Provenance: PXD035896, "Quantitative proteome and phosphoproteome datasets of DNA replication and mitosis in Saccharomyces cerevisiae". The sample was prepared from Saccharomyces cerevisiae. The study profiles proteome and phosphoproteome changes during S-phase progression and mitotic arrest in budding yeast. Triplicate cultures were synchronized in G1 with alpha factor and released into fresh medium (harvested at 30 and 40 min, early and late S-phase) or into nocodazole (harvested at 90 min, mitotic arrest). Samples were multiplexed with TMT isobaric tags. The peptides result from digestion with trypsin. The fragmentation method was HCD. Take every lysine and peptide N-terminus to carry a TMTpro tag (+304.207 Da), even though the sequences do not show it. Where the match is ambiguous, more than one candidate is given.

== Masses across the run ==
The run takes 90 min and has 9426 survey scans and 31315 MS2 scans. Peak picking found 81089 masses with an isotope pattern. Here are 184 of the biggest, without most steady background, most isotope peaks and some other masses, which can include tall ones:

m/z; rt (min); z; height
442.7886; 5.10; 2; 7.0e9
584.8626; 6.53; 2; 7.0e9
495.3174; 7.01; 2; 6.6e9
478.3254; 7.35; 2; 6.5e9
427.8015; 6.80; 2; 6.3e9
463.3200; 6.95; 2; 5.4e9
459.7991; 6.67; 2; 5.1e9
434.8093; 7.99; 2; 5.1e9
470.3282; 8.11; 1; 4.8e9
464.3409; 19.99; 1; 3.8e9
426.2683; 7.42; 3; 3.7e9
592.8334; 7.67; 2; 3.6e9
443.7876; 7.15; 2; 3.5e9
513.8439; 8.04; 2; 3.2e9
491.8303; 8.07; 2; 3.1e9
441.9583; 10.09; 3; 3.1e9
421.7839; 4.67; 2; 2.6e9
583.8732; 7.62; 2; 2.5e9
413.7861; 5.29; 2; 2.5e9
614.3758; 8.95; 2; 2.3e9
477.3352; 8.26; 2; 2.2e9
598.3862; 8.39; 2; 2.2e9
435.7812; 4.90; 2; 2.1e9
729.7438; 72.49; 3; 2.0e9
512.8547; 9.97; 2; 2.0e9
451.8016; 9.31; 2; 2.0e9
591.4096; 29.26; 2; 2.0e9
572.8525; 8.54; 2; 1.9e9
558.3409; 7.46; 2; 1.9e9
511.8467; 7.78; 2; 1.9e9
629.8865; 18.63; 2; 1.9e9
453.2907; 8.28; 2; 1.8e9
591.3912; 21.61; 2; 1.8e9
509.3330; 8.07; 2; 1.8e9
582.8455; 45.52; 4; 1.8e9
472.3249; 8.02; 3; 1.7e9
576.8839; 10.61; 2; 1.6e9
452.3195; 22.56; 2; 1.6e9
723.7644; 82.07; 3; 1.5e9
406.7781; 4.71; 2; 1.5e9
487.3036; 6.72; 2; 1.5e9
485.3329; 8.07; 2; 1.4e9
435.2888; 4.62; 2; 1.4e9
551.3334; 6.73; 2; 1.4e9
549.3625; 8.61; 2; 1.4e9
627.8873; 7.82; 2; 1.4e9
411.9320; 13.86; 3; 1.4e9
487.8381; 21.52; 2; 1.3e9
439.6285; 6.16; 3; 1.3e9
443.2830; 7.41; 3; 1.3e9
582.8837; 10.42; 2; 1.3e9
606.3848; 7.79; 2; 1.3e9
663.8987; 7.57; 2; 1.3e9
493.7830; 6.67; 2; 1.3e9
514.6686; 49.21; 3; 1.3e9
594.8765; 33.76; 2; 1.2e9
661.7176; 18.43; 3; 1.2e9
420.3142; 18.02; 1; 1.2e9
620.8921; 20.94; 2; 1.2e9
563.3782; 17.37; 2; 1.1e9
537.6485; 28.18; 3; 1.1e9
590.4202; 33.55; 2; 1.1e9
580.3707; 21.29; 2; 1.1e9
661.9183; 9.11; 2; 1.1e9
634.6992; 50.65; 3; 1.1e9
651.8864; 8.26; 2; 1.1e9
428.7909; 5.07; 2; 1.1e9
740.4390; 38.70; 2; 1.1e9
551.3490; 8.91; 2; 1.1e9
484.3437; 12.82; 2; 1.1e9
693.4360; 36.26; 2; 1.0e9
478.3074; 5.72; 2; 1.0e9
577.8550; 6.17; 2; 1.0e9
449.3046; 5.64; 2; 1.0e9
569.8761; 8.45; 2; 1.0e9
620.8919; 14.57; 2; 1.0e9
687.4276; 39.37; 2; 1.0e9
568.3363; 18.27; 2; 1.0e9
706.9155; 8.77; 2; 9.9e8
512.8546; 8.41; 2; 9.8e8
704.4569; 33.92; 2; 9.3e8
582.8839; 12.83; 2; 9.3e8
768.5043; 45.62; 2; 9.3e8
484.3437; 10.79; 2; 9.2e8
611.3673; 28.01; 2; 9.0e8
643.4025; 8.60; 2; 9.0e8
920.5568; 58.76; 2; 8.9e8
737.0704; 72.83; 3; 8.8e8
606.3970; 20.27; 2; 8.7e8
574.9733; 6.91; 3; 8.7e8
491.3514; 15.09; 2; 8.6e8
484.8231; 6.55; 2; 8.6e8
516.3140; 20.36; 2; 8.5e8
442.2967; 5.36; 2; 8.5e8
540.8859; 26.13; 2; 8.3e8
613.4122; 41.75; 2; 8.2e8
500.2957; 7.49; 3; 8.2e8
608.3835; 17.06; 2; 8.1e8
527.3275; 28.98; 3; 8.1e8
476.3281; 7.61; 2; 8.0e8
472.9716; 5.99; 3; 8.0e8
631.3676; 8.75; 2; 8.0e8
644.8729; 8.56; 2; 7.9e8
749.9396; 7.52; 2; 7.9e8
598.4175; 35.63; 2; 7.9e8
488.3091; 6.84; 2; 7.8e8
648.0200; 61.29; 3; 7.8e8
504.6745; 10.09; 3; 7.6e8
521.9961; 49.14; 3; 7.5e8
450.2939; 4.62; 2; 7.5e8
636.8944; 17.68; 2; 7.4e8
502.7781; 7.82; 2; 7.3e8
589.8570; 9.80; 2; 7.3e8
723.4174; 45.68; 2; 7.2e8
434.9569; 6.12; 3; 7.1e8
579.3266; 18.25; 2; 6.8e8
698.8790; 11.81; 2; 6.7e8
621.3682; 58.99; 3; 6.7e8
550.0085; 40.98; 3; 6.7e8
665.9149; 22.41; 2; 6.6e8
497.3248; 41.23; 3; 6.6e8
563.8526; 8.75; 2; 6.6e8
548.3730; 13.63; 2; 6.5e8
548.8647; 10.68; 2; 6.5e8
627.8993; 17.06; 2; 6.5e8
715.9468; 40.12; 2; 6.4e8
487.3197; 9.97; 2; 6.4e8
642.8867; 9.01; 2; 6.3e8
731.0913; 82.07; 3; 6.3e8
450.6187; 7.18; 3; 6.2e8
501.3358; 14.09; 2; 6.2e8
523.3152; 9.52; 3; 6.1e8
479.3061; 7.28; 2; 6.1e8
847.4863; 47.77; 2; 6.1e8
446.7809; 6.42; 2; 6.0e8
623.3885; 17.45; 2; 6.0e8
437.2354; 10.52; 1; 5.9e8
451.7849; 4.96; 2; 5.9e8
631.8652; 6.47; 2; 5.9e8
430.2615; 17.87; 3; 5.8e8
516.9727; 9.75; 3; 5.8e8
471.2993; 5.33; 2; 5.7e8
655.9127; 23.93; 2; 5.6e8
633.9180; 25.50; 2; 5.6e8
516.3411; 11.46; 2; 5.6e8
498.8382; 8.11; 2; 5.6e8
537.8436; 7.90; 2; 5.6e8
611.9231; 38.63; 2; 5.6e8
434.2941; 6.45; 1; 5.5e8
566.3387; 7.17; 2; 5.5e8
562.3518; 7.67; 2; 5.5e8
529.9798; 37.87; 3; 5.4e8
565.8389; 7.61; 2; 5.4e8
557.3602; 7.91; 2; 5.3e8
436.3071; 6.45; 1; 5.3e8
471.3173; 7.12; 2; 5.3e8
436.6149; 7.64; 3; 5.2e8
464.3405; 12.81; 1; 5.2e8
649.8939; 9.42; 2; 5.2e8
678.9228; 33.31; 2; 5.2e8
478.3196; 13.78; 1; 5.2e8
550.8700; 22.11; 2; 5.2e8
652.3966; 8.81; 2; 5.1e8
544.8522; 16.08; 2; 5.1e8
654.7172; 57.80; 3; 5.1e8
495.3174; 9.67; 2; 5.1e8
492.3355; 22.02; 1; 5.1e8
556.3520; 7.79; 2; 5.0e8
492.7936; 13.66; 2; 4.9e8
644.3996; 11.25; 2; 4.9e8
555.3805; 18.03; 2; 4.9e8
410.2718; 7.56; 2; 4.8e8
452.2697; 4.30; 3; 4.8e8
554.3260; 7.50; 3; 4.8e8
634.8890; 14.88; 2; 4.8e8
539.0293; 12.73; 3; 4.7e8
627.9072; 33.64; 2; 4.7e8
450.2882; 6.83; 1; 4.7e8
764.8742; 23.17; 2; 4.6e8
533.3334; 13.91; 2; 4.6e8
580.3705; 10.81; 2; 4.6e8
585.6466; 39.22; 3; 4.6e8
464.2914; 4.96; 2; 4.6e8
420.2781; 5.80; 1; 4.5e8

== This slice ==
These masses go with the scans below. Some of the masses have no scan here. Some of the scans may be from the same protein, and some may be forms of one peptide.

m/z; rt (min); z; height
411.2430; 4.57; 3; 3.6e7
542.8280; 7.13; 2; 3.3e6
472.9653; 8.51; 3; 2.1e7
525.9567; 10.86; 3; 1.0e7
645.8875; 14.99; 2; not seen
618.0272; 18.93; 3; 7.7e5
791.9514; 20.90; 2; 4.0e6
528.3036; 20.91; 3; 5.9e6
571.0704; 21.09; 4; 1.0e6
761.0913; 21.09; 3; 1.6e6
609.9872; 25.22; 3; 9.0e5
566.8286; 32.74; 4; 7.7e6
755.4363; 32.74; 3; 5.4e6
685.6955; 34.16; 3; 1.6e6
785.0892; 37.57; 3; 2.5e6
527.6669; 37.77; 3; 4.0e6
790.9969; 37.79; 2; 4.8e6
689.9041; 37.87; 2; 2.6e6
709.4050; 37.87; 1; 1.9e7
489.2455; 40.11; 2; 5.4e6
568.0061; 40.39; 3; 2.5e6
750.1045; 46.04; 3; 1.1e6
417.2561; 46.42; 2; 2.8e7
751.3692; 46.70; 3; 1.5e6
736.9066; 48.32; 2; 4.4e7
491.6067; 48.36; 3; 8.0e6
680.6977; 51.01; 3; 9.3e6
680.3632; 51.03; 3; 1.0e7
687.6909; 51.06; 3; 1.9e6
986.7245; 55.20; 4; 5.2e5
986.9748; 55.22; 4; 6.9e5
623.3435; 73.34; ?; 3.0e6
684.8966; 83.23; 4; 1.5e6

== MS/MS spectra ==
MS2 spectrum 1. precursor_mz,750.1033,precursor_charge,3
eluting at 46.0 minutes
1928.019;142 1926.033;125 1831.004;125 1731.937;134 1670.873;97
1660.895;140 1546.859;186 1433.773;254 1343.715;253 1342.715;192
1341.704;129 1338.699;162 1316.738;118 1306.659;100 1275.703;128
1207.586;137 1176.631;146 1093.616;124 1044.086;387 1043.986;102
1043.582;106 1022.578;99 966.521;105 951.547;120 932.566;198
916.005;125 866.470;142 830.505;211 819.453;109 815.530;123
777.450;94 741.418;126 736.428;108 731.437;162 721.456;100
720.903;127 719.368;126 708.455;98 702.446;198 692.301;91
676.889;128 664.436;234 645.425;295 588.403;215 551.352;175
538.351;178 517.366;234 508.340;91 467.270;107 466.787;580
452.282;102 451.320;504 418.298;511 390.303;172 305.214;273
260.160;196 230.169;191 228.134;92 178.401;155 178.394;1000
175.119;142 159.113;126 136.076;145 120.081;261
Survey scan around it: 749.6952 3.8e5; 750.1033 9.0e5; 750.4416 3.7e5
Assignments:
451.320: y1
645.425: y3
932.566: y5
466.787: y5++
1176.631: y7
1275.703: y8
1433.773: y10
1546.859: y11
1660.895: y12
1731.937: y13
866.470: y13++
1831.004: y14
916.005: y14++
418.298: b1
517.366: b2
588.403: b3
702.446: b4
815.530: b5
1316.738: b10
390.303: a1
305.214: intact tag
Interpretation: IVANLGTVEDMRPPK - 0.99

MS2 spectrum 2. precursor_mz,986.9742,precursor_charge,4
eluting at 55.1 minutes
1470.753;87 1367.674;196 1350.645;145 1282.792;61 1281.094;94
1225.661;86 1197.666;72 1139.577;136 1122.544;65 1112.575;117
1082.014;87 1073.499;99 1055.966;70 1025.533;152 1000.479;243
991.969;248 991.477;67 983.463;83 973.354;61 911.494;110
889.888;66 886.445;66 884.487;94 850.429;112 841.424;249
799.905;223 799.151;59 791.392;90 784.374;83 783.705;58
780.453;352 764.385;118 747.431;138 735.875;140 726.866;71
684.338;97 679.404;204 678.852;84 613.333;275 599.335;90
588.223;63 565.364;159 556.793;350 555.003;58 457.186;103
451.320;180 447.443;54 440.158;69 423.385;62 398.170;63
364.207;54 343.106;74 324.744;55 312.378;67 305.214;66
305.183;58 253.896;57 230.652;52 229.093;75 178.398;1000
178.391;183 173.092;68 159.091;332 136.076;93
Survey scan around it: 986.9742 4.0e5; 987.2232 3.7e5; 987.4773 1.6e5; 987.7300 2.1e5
Assignments:
451.320: y1
565.364: y2
679.404: y3
780.453: y4
911.494: y5
1025.533: y6
1139.577: y7
1367.674: y9
684.338: y9++
747.431: b4
884.487: b5
1112.575: b7
556.793: b7++
1225.661: b8
613.333: b8++
678.852: b9++
1470.753: b10
735.875: b10++
764.385: b11++
799.905: b12++
850.429: b13++
1000.479: b16++
1082.014: b17++
1122.544: y7-NH3
1350.645: y9-NH3
726.866: b10-H2O++
791.392: b12-NH3++
841.424: b13-H2O++
991.477: b16-H2O++
991.969: b16-NH3++
1073.499: b17-NH3++
1197.666: a8
173.092: int AT
229.093: int NN
457.186: int PMNN
588.223: int PMNNM
136.076: imm. Y
159.091: imm. W
305.214: intact tag
Interpretation: NTLNHNNIMNGATANDYWLDPMNNMTNNK selected as M+1 - 0.99

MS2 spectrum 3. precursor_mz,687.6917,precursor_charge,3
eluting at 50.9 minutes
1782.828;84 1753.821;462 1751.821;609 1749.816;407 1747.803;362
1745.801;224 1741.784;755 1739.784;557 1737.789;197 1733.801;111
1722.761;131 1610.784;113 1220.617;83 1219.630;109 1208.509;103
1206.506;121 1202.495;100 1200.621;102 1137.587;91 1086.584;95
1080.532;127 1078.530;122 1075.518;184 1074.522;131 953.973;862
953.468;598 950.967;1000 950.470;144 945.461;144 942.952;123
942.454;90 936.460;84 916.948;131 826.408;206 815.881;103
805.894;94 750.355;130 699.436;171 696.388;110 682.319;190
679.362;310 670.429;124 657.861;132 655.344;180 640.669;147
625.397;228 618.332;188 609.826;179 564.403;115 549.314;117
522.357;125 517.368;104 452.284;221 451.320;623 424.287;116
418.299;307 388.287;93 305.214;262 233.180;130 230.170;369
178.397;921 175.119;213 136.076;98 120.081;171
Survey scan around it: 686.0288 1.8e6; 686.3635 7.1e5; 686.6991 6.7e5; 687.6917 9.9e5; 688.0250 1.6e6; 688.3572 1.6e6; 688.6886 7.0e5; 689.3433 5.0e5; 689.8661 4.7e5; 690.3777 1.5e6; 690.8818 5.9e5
Assignments: nothing assigned
Interpretation: no confident match

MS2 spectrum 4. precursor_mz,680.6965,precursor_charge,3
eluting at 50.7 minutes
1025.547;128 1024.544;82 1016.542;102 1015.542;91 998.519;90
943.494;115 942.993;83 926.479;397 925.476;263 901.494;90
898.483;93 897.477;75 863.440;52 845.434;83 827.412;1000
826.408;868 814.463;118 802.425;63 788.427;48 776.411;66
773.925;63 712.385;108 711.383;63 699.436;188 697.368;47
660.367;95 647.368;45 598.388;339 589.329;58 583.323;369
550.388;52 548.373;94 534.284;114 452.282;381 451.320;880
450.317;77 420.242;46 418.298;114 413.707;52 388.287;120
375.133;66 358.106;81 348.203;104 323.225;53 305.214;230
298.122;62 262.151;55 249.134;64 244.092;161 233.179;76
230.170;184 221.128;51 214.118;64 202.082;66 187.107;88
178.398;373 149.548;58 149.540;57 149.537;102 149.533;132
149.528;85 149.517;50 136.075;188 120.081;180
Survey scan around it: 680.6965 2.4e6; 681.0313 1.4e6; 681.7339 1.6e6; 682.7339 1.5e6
Assignments:
451.320: y1
598.388: y2
699.436: y3
814.463: y4
901.494: y5
1015.542: y6
452.282: b1
583.323: b2
711.383: b3
826.408: b4
925.476: b5
1024.544: b6
998.519: y6-NH3
897.477: a5
202.082: int NS
214.118: int VN
244.092: int QD
375.133: int MQD
120.081: imm. F
305.214: intact tag
712.385: b3 13C
827.412: b4 13C
898.483: a5 13C
926.479: b5 13C
1016.542: y6 13C
1025.547: b6 13C
Interpretation: FMQDVVNSDTFK selected as M+1 - 0.99

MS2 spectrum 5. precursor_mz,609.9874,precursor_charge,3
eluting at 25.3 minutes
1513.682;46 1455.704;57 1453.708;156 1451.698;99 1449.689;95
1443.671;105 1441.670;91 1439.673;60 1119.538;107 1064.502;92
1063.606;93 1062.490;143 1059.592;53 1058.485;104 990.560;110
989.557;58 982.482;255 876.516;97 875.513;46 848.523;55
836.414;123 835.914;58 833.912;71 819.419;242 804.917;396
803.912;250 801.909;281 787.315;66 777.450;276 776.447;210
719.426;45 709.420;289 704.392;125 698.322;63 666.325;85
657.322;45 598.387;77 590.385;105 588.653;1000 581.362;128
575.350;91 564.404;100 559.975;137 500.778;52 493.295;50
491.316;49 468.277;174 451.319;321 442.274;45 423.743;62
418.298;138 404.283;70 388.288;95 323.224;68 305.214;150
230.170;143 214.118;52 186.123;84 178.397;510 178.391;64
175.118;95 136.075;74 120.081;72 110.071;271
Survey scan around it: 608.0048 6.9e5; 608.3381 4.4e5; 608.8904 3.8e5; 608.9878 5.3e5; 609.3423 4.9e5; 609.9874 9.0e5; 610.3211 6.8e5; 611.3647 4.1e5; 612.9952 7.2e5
Assignments:
175.118: y1
575.350: y5
704.392: y6
819.419: y7
982.482: y8
1119.538: y9
468.277: b1
581.362: b2
709.420: b3
423.743: b4++
110.071: imm. H
136.075: imm. Y
305.214: intact tag
Interpretation: YLQHYDESLLSR - 0.95

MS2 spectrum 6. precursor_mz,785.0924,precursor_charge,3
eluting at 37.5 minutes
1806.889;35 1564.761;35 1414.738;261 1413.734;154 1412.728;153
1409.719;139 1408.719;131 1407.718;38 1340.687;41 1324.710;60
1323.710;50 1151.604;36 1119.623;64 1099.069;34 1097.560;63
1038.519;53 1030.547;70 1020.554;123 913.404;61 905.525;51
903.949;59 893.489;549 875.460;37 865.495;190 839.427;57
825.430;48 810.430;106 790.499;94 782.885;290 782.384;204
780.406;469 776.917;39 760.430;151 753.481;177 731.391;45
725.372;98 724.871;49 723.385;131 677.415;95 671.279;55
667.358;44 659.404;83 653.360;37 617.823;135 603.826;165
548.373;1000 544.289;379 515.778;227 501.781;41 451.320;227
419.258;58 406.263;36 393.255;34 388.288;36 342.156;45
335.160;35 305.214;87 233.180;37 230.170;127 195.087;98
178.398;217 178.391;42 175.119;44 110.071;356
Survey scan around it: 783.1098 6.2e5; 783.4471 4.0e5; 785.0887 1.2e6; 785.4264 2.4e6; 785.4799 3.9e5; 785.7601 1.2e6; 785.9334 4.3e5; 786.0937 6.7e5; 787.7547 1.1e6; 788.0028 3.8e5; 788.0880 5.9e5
Assignments:
451.320: y1
548.373: y2
677.415: y3
790.499: y4
905.525: y5
1020.554: y6
1119.623: y7
1323.710: y9
406.263: b1
723.385: b4
780.406: b5
893.489: b6
1030.547: b7
515.778: b7++
544.289: b8++
617.823: b9++
667.358: b10++
724.871: b11++
782.384: b12++
659.404: y3-H2O
653.360: y9-H2O++
865.495: a6
195.087: int HG
342.156: int HGF
110.071: imm. H
305.214: intact tag
782.885: b12++ 13C
1324.710: y9 13C
Interpretation: TTSEGIHGFVDDLEPK - 0.99

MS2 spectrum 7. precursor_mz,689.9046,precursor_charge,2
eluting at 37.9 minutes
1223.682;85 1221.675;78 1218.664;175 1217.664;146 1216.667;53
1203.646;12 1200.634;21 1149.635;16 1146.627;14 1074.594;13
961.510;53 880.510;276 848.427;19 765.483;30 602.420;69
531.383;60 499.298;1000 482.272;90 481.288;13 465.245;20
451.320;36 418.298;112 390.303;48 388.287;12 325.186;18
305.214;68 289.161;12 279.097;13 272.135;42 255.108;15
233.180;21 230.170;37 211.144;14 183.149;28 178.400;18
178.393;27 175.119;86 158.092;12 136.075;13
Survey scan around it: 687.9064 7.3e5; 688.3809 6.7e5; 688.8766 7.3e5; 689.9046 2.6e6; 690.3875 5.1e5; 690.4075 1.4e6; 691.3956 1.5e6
Assignments:
175.119: y1
289.161: y2
499.298: y4
848.427: y7
961.510: y8
418.298: b1
531.383: b2
602.420: b3
765.483: b4
880.510: b5
158.092: y1-NH3
272.135: y2-NH3
481.288: y4-H2O
482.272: y4-NH3
390.303: a1
183.149: int PI-CO
211.144: int PI
279.097: int YD
325.186: int PIN
136.075: imm. Y
305.214: intact tag
Interpretation: LLAYDPINR - 0.99

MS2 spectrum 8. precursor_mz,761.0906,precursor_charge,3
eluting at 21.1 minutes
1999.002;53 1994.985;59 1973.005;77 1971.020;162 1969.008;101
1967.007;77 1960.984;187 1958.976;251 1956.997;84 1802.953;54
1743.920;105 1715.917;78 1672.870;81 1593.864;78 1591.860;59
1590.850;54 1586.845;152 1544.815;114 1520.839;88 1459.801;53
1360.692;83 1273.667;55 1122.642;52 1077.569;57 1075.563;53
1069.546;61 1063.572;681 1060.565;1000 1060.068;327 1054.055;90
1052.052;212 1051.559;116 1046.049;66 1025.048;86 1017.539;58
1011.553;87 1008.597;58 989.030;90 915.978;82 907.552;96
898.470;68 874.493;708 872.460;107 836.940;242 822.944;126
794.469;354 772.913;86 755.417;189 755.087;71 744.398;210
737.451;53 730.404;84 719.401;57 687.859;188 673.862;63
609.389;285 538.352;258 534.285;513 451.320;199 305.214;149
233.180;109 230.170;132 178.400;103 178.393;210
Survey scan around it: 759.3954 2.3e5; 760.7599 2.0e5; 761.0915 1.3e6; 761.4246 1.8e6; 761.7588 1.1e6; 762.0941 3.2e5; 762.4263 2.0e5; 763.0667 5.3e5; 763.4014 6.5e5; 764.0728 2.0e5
Assignments:
451.320: y1
538.352: y2
609.389: y3
737.451: y4
794.469: y5
907.552: y6
1008.597: y7
1122.642: y8
1520.839: y12
874.493: y14++
534.285: b2
1273.667: b9
687.859: b10++
744.398: b11++
1544.815: b12
772.913: b12++
1672.870: b13
836.940: b13++
1743.920: b14
872.460: b14++
915.978: b15++
898.470: b6-NH3
1011.553: b7-NH3
1715.917: a14
755.087: p-H2O+++
755.417: p-NH3+++
305.214: intact tag
Interpretation: NDARPGLMNTLGQASK - 0.99

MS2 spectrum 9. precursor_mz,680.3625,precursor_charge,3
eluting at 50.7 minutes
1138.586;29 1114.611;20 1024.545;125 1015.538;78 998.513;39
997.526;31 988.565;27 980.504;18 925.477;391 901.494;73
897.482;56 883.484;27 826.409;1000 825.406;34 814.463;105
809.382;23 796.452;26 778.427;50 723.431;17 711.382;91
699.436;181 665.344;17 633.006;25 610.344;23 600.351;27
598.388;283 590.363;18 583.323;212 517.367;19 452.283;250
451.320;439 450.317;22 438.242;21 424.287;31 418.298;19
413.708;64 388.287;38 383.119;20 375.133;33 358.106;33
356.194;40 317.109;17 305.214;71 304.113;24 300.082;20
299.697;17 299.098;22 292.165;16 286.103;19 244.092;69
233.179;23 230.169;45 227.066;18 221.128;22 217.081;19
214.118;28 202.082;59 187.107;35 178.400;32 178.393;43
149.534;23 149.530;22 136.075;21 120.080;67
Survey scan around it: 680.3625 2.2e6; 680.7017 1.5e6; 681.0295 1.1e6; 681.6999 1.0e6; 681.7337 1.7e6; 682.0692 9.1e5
Assignments:
451.320: y1
598.388: y2
299.697: y2++
699.436: y3
814.463: y4
901.494: y5
1015.538: y6
1114.611: y7
452.283: b1
583.323: b2
711.382: b3
826.409: b4
925.477: b5
1024.545: b6
1138.586: b7
796.452: y4-H2O
883.484: y5-H2O
997.526: y6-H2O
998.513: y6-NH3
809.382: b4-NH3
424.287: a1
897.482: a5
202.082: int NS
214.118: int VN
217.081: int DT
244.092: int QD
286.103: int SDT-H2O
299.098: int NSD-H2O
304.113: int SDT
317.109: int NSD
375.133: int MQD
120.080: imm. F
305.214: intact tag
Interpretation: FMQDVVNSDTFK - 0.99

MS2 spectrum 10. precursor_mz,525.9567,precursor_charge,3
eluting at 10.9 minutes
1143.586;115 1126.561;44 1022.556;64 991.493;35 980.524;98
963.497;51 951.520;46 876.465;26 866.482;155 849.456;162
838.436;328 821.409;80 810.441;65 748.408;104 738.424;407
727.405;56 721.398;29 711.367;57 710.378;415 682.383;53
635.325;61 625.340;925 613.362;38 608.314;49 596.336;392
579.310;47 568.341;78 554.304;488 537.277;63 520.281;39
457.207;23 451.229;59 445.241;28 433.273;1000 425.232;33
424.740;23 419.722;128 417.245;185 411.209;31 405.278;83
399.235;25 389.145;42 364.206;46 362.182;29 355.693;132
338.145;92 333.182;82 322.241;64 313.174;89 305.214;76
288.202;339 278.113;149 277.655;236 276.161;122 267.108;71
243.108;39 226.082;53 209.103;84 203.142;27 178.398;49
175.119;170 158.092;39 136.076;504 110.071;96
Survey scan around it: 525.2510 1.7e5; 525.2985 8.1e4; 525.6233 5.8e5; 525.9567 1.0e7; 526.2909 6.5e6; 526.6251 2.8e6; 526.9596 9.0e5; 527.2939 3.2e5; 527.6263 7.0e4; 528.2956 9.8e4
Assignments:
175.119: y1
288.202: y2
417.245: y3
554.304: y4
277.655: y4++
625.340: y5
313.174: y5++
738.424: y6
866.482: y7
980.524: y8
1143.586: y9
433.273: b1
596.336: b2
710.378: b3
838.436: b4
951.520: b5
1022.556: b6
158.092: y1-NH3
399.235: y3-H2O
537.277: y4-NH3
608.314: y5-NH3
721.398: y6-NH3
849.456: y7-NH3
424.740: y7-H2O++
425.232: y7-NH3++
963.497: y8-NH3
1126.561: y9-NH3
579.310: b2-NH3
821.409: b4-NH3
405.278: a1
568.341: a2
682.383: a3
810.441: a4
520.281: p-NH3+++
209.103: int AH
243.108: int NQ
267.108: int HE
278.113: int YN
338.145: int AHE
451.229: int LAHE
110.071: imm. H
136.076: imm. Y
305.214: intact tag
Interpretation: QYNQLAHELR - 0.99

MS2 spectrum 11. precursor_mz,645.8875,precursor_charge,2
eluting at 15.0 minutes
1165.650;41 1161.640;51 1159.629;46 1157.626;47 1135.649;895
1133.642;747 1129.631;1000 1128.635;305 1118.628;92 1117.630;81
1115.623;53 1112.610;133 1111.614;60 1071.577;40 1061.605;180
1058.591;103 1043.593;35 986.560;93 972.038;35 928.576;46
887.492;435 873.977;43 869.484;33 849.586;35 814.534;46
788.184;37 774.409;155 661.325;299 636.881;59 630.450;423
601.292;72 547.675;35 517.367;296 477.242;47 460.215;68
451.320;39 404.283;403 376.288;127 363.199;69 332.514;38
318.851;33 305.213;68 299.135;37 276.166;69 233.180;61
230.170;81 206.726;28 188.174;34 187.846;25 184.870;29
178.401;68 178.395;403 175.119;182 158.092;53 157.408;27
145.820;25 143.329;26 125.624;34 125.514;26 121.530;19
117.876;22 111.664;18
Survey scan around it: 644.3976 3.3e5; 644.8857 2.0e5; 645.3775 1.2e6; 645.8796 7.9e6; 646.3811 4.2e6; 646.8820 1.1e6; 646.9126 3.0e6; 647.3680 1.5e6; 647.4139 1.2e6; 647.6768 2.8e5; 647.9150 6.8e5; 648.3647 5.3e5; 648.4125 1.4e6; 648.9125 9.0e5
Assignments:
175.119: y1
276.166: y2
363.199: y3
477.242: y4
661.325: y6
774.409: y7
887.492: y8
404.283: b1
517.367: b2
630.450: b3
814.534: b5
928.576: b6
158.092: y1-NH3
460.215: y4-NH3
869.484: y8-H2O
376.288: a1
636.881: p-H2O++
299.135: int PSN
305.213: intact tag
Interpretation: VILPSNSTR - 0.99

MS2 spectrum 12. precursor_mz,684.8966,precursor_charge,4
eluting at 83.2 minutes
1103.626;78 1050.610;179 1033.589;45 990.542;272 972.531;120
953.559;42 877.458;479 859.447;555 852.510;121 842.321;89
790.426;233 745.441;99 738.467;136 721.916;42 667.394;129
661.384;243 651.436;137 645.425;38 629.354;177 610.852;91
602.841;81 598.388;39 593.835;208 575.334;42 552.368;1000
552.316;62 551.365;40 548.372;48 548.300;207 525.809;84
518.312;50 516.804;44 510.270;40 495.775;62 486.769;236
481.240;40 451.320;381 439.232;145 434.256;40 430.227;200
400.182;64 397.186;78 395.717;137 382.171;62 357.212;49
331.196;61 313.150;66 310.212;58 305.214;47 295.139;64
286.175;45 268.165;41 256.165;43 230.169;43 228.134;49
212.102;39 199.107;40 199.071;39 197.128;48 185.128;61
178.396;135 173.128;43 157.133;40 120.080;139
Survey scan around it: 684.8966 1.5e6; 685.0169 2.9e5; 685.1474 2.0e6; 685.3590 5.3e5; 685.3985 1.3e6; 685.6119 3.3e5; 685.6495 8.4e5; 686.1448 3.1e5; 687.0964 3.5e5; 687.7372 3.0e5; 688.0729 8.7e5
Assignments:
451.320: y1
552.368: y2
651.436: y3
738.467: y4
852.510: y5
953.559: y6
1050.610: y7
525.809: y7++
434.256: b1
548.300: b2
661.384: b3
790.426: b4
877.458: b5
990.542: b6
1103.626: b7
1033.589: y7-NH3
516.804: y7-H2O++
859.447: b5-H2O
972.531: b6-H2O
157.133: int AL-CO
185.128: int AL
199.107: int PT
212.102: int NP
228.134: int NL
256.165: int ALA
268.165: int LTA-H2O
286.175: int LTA
295.139: int NPT-H2O
313.150: int NPT
357.212: int TALA
400.182: int PTNS
305.214: intact tag
Interpretation: ENLESILTALALNPTNSVTK - 0.99

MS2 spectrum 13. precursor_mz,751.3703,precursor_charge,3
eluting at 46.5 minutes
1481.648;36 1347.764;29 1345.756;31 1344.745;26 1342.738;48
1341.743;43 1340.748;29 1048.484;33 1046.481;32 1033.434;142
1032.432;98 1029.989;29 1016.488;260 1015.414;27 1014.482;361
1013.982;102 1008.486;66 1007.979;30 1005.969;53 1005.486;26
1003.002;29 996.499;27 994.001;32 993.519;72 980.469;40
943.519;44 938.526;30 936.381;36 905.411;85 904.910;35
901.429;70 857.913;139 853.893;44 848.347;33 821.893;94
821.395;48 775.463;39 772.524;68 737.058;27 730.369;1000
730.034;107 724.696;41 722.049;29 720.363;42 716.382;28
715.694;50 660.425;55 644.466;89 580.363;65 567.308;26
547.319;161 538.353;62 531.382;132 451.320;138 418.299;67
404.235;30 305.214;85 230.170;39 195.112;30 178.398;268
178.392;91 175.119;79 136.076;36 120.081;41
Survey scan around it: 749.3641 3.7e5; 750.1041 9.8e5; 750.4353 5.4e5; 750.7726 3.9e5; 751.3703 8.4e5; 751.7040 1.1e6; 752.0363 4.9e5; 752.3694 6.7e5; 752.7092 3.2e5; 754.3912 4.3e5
Assignments:
175.119: y1
418.299: b1
531.382: b2
660.425: b3
993.519: b6
1015.414: y9-H2O
305.214: intact tag
Interpretation: LLEM[+15.9949]ADLLPSSENDNN[+0.9840]R - 0.25; else LLEM[+15.9949]ADLLPSSEN[+0.9840]DNNR - 0.15; else LLEM[+15.9949]ADLLPSSENDNNR selected as M+1 - 0.10; else LLEM[+15.9949]ADLLPSSENDN[+0.9840]NR - 0.05
The 1 Da shift has two readings: isotope or deamidation.

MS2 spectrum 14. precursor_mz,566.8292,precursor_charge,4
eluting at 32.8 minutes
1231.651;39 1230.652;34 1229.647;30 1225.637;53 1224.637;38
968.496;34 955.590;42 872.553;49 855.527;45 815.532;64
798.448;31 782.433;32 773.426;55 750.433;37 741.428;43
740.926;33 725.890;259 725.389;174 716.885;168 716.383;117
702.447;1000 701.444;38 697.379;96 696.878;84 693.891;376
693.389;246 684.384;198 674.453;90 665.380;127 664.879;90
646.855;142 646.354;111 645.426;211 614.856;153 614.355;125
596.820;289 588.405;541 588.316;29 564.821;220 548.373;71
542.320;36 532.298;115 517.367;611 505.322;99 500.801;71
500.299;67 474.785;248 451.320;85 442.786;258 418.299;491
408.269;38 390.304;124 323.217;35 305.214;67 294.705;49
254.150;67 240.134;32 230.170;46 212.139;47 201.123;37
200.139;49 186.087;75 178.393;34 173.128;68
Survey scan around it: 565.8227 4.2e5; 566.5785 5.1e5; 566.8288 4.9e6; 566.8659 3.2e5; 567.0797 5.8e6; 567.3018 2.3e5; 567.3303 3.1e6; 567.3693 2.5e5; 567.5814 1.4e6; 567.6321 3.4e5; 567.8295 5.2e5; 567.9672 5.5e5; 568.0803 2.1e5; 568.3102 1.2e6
Against scan 1, this peptide measures about 16.00 Da heavier. Recurring here: that scan's b1, b2, b3, b4, b5, y1 and y3. Shifted by that mass, divided by the ion's charge: that scan's y5++ to 474.785.
Assignments:
451.320: y1
548.373: y2
645.426: y3
323.217: y3++
474.785: y5++
532.298: y6++
596.820: y7++
646.354: y8++
696.878: y9++
725.389: y10++
418.299: b1
517.367: b2
588.405: b3
702.447: b4
815.532: b5
872.553: b6
442.786: y5-CH4SO++
500.299: y6-CH4SO++
564.821: y7-CH4SO++
614.355: y8-CH4SO++
664.879: y9-CH4SO++
693.389: y10-CH4SO++
716.383: y10-H2O++
855.527: b6-NH3
955.590: b7-H2O
390.304: a1
674.453: a4
173.128: int TV-CO
186.087: int AN
201.123: int TV
305.214: intact tag
500.801: y6-CH4SO++ 13C
614.856: y8-CH4SO++ 13C
646.855: y8++ 13C
665.380: y9-CH4SO++ 13C
693.891: y10-CH4SO++ 13C
697.379: y9++ 13C
716.885: y10-H2O++ 13C
725.890: y10++ 13C
Interpretation: IVANLGTVEDM[+15.9949]RPPK - 0.99

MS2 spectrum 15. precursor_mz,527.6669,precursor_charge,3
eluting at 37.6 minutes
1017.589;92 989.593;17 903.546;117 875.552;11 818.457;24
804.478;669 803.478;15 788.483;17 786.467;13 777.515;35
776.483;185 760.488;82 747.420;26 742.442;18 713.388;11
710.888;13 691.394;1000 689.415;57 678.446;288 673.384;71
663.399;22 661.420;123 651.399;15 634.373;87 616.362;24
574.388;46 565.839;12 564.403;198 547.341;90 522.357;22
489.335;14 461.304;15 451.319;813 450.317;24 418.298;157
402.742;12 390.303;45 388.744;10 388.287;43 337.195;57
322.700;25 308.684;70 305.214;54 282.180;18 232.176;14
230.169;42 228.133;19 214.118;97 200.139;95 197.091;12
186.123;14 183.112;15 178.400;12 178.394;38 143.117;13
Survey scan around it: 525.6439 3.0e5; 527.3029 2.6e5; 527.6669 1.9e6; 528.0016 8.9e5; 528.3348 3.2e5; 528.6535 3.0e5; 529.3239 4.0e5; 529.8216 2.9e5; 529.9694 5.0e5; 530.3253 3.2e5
Assignments:
451.319: y1
564.403: y2
678.446: y3
777.515: y4
418.298: b1
547.341: b2
634.373: b3
691.394: b4
804.478: b5
903.546: b6
1017.589: b7
661.420: y3-NH3
760.488: y4-NH3
616.362: b3-H2O
673.384: b4-H2O
786.467: b5-H2O
390.303: a1
663.399: a4
776.483: a5
875.552: a6
989.593: a7
186.123: int VN-CO
200.139: int NI-CO
214.118: int VN
228.133: int NI
305.214: intact tag
Interpretation: IESGIVNIK - 0.99

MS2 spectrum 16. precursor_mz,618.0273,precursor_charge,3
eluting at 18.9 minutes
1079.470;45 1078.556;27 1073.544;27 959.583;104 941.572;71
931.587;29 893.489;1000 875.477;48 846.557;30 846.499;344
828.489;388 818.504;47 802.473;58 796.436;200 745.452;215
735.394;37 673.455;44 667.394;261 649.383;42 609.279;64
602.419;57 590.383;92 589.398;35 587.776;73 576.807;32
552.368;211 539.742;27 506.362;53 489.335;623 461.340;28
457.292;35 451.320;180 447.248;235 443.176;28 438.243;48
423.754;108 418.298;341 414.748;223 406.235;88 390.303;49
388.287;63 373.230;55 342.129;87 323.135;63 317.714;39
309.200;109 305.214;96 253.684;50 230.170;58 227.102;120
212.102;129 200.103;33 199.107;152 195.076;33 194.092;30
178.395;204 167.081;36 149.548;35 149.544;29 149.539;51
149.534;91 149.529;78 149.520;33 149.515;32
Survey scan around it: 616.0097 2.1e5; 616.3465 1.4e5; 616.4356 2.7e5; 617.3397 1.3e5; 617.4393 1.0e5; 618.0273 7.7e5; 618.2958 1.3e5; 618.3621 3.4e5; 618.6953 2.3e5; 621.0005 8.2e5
Assignments:
451.320: y1
552.368: y2
667.394: y3
796.436: y4
893.489: y5
447.248: y5++
418.298: b1
489.335: b2
745.452: b4
846.499: b5
959.583: b6
649.383: y3-H2O
875.477: y5-H2O
438.243: y5-H2O++
828.489: b5-H2O
941.572: b6-H2O
390.303: a1
461.340: a2
589.398: a3
818.504: a5
931.587: a6
199.107: int PE-CO
200.103: int AQ
227.102: int PE
342.129: int PED
443.176: int PEDT
305.214: intact tag
Interpretation: LAQQTIPEDTK - 0.99

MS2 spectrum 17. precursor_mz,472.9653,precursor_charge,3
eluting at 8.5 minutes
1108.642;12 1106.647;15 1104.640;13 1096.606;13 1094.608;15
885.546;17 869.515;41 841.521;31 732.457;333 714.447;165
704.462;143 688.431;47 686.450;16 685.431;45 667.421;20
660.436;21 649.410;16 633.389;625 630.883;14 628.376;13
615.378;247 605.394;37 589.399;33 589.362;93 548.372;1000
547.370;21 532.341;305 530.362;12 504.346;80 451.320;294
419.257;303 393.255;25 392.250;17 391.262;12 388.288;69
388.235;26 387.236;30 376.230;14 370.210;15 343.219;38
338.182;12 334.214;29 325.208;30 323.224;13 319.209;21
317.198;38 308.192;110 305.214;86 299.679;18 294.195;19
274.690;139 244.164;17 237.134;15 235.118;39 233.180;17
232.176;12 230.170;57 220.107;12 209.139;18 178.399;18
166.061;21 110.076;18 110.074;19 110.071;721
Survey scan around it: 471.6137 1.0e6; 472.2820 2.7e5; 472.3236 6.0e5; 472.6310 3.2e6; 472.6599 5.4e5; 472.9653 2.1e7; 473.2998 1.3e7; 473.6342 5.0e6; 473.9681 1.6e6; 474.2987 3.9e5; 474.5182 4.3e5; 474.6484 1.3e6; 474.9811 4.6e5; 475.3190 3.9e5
Assignments:
451.320: y1
548.372: y2
274.690: y2++
685.431: y3
343.219: y3++
885.546: y5
419.257: b1
532.341: b2
633.389: b3
732.457: b4
869.515: b5
530.362: y2-H2O
667.421: y3-H2O
615.378: b3-H2O
714.447: b4-H2O
391.262: a1
504.346: a2
605.394: a3
704.462: a4
841.521: a5
209.139: int VH-CO
235.118: int HP
237.134: int VH
338.182: int TVH
110.071: imm. H
305.214: intact tag
Interpretation: NITVHPK - 0.99

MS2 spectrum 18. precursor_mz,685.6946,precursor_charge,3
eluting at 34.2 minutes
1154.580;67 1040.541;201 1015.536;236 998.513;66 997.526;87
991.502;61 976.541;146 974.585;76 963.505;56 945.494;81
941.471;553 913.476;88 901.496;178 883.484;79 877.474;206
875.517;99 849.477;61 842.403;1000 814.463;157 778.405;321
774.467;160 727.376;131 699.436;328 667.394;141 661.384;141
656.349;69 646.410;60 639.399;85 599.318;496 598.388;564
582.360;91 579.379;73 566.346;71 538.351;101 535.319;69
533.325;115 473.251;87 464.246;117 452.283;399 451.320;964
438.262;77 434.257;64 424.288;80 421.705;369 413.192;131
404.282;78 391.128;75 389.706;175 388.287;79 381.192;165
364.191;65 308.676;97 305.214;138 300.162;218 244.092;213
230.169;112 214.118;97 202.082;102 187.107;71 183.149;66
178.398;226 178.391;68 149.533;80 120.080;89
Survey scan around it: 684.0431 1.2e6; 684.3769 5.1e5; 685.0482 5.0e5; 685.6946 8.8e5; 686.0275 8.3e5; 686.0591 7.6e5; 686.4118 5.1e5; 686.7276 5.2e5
Compared with scan 9, this peptide measures about 16.00 Da heavier. The peaks in common include scan 9's b1, y1, y2, y3, y4, y5 and y6. Shifted by that mass: that scan's b2 to 599.318, b3 to 727.376, b4 to 842.403, b5 to 941.471, b6 to 1040.541.
Assignments:
451.320: y1
598.388: y2
699.436: y3
814.463: y4
901.496: y5
1015.536: y6
452.283: b1
599.318: b2
727.376: b3
842.403: b4
941.471: b5
1040.541: b6
1154.580: b7
883.484: y5-H2O
997.526: y6-H2O
998.513: y6-NH3
535.319: b2-CH4SO
778.405: b4-CH4SO
877.474: b5-CH4SO
976.541: b6-CH4SO
424.288: a1
913.476: a5
202.082: int NS
214.118: int VN
244.092: int QD
391.128: int M[+15.9949]QD
120.080: imm. F
305.214: intact tag
Interpretation: FM[+15.9949]QDVVNSDTFK - 0.99

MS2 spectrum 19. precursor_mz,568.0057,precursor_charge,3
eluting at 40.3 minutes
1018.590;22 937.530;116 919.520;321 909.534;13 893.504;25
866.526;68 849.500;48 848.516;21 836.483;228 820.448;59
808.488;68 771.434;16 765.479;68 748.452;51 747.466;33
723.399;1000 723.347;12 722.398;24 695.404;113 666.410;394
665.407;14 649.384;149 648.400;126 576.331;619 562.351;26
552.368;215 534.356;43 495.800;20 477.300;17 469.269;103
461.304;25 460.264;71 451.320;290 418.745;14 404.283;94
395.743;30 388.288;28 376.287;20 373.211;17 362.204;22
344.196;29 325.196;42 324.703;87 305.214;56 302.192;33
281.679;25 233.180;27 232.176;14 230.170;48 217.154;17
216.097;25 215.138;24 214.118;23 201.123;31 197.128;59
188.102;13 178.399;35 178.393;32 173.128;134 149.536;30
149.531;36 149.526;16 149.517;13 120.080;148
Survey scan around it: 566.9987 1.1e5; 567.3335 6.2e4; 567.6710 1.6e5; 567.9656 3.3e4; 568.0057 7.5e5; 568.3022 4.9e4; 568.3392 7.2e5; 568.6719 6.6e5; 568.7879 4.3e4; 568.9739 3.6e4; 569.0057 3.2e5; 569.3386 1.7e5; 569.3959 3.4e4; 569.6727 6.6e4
Assignments:
451.320: y1
552.368: y2
666.410: y3
765.479: y4
866.526: y5
404.283: b1
461.304: b2
576.331: b3
723.399: b4
836.483: b5
937.530: b6
534.356: y2-H2O
648.400: y3-H2O
649.384: y3-NH3
324.703: y3-H2O++
325.196: y3-NH3++
747.466: y4-H2O
748.452: y4-NH3
848.516: y5-H2O
849.500: y5-NH3
919.520: b6-H2O
1018.590: b7-H2O
376.287: a1
695.404: a4
808.488: a5
909.534: a6
173.128: int TV-CO
188.102: int NT-CO
197.128: int IT-H2O
201.123: int TV
214.118: int VN
215.138: int IT
216.097: int NT
344.196: int FIT-H2O
362.204: int FIT
120.080: imm. F
305.214: intact tag
Interpretation: VGDFITVNTK - 0.99

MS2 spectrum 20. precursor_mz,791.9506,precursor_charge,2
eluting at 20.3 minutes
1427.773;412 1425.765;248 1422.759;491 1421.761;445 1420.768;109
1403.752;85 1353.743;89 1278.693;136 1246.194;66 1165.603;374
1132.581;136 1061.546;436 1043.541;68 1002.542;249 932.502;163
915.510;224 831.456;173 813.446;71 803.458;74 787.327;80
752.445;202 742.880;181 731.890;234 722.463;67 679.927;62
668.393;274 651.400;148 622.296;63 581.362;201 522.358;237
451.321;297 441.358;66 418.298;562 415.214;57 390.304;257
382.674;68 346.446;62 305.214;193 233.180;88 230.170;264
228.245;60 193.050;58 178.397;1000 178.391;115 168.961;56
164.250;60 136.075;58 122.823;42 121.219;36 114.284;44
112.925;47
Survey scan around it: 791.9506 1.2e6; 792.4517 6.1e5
Assignments:
451.321: y1
522.358: y2
651.400: y3
752.445: y4
915.510: y5
1002.542: y6
1165.603: y7
418.298: b1
581.362: b2
668.393: b3
831.456: b4
932.502: b5
1061.546: b6
1132.581: b7
813.446: b4-H2O
1043.541: b6-H2O
390.304: a1
803.458: a4
136.075: imm. Y
305.214: intact tag
Interpretation: LYSYTEAK - 0.99

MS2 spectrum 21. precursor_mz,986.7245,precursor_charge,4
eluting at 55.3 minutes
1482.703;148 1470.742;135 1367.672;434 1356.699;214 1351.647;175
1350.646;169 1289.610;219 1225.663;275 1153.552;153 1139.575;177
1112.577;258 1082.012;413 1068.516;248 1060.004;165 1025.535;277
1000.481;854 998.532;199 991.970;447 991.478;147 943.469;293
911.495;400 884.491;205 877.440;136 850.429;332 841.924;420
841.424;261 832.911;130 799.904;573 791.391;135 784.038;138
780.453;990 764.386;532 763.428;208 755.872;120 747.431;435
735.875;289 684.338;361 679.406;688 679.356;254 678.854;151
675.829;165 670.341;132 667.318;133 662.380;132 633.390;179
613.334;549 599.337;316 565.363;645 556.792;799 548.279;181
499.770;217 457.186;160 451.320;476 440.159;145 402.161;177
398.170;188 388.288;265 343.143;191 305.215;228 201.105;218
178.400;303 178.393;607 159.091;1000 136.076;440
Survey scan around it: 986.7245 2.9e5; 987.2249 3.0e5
Assignments:
451.320: y1
565.363: y2
679.406: y3
780.453: y4
911.495: y5
1025.535: y6
1139.575: y7
1367.672: y9
684.338: y9++
1482.703: y10
633.390: b3
747.431: b4
884.491: b5
998.532: b6
499.770: b6++
1112.577: b7
556.792: b7++
1225.663: b8
613.334: b8++
1356.699: b9
678.854: b9++
1470.742: b10
735.875: b10++
764.386: b11++
799.904: b12++
850.429: b13++
1000.481: b16++
1082.012: b17++
662.380: y3-NH3
763.428: y4-NH3
1350.646: y9-NH3
675.829: y9-NH3++
548.279: b7-NH3++
670.341: b9-NH3++
755.872: b11-NH3++
791.391: b12-NH3++
841.424: b13-H2O++
877.440: b14-NH3++
991.478: b16-H2O++
991.970: b16-NH3++
343.143: int PMN
402.161: int TAND
457.186: int PMNN
136.076: imm. Y
159.091: imm. W
305.215: intact tag
841.924: b13-H2O++ 13C
1351.647: y9-NH3 13C
Interpretation: NTLNHNNIMNGATANDYWLDPMNNMTNNK - 0.99

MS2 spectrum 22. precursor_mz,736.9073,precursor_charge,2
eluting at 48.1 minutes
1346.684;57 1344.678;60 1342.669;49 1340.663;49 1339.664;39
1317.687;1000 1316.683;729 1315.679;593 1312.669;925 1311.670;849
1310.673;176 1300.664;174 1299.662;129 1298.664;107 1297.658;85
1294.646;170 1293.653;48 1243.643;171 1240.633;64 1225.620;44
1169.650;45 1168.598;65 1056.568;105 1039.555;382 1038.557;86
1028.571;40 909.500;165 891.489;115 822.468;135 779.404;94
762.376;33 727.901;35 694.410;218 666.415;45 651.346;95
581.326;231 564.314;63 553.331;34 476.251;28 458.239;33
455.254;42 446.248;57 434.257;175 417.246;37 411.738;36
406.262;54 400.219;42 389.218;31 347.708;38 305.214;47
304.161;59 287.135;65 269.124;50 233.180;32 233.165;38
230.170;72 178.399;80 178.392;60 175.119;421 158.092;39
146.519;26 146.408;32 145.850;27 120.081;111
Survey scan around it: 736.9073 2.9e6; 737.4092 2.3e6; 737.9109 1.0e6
Assignments:
175.119: y1
304.161: y2
417.246: y3
564.314: y4
651.346: y5
779.404: y6
1039.555: y8
434.257: b1
581.326: b2
694.410: b3
822.468: b4
909.500: b5
1056.568: b6
1169.650: b7
158.092: y1-NH3
287.135: y2-NH3
400.219: y3-NH3
762.376: y6-NH3
891.489: b5-H2O
1038.557: b6-H2O
406.262: a1
553.331: a2
666.415: a3
1028.571: a6
727.901: p-H2O++
389.218: int FIQ
476.251: int FIQS
120.081: imm. F
305.214: intact tag
Interpretation: EFIQSFIER - 0.99

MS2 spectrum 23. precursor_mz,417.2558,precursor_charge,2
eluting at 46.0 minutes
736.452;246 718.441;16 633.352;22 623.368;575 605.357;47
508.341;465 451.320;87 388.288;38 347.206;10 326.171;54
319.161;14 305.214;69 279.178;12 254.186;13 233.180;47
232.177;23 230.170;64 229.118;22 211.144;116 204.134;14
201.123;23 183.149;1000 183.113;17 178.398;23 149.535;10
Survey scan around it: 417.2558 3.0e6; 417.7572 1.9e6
Assignments: nothing assigned
Interpretation: none found

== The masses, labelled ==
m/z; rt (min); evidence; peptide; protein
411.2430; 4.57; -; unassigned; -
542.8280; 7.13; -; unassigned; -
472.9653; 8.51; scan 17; NITVHPK; TMA16
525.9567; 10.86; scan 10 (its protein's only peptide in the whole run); QYNQLAHELR; HSK3 (rests on one peptide)
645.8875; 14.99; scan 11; VILPSNSTR; PHO4
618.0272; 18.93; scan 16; LAQQTIPEDTK; MRPS5
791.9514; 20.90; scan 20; LYSYTEAK; DDP1
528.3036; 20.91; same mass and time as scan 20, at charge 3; LYSYTEAK; DDP1
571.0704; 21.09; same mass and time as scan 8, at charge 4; NDARPGLMNTLGQASK; MUM2
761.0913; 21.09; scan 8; NDARPGLMNTLGQASK; MUM2
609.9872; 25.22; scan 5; YLQHYDESLLSR; MRPS5
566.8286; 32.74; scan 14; IVANLGTVEDM[+15.9949]RPPK; DDP1
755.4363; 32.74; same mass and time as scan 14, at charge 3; IVANLGTVEDM[+15.9949]RPPK; DDP1
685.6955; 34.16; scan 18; FM[+15.9949]QDVVNSDTFK; TMA16
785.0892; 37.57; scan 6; TTSEGIHGFVDDLEPK; PHO4
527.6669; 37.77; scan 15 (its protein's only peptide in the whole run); IESGIVNIK; CRZ1 (rests on one peptide)
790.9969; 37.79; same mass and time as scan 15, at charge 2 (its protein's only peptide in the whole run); IESGIVNIK; CRZ1 (rests on one peptide)
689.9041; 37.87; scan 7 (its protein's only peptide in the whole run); LLAYDPINR; CDC28 (rests on one peptide)
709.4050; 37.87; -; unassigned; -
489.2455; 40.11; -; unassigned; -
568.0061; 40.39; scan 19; VGDFITVNTK; PHO4
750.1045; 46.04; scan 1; IVANLGTVEDMRPPK; DDP1
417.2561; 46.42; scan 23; unassigned; -
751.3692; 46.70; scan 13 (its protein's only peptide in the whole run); LLEM[+15.9949]ADLLPSSENDNN[+0.9840]R (only a guess); CRZ1, if the peptide is right (rests on one peptide)
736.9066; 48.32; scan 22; EFIQSFIER; TMA16
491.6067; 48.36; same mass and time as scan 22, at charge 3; EFIQSFIER; TMA16
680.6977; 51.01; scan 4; FMQDVVNSDTFK selected as M+1; TMA16
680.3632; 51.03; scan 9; FMQDVVNSDTFK; TMA16
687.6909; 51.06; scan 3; unassigned; -
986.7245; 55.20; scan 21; NTLNHNNIMNGATANDYWLDPMNNMTNNK; MUM2
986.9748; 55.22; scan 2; NTLNHNNIMNGATANDYWLDPMNNMTNNK selected as M+1; MUM2
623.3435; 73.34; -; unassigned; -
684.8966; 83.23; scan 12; ENLESILTALALNPTNSVTK; MUM2

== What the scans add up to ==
- Scans 1, 14 and 20: 2 peptides of Diphosphoinositol polyphosphate phosphohydrolase DDP1 (DDP1, Q99321). These scans cover residues 91-105 and 156-163 of its 188 residues.
- Scans 2, 8, 12 and 21: 3 peptides of Protein MUM2 (MUM2, P38236). These scans cover residues 41-56, 104-132 and 271-290 of its 366 residues.
- Scans 4, 9, 17, 18 and 22: 3 peptides of Translation machinery-associated protein 16 (TMA16, Q08687). These scans cover residues 20-26, 63-74 and 86-94 of its 178 residues.
- Scans 5 and 16: 2 peptides of Small ribosomal subunit protein uS5m (MRPS5, P33759). These scans cover residues 12-23 and 35-45 of its 307 residues.
- Scans 6, 11 and 19: 3 peptides of Phosphate system positive regulatory protein PHO4 (PHO4, P07270). These scans cover residues 4-19, 26-35 and 193-201 of its 312 residues.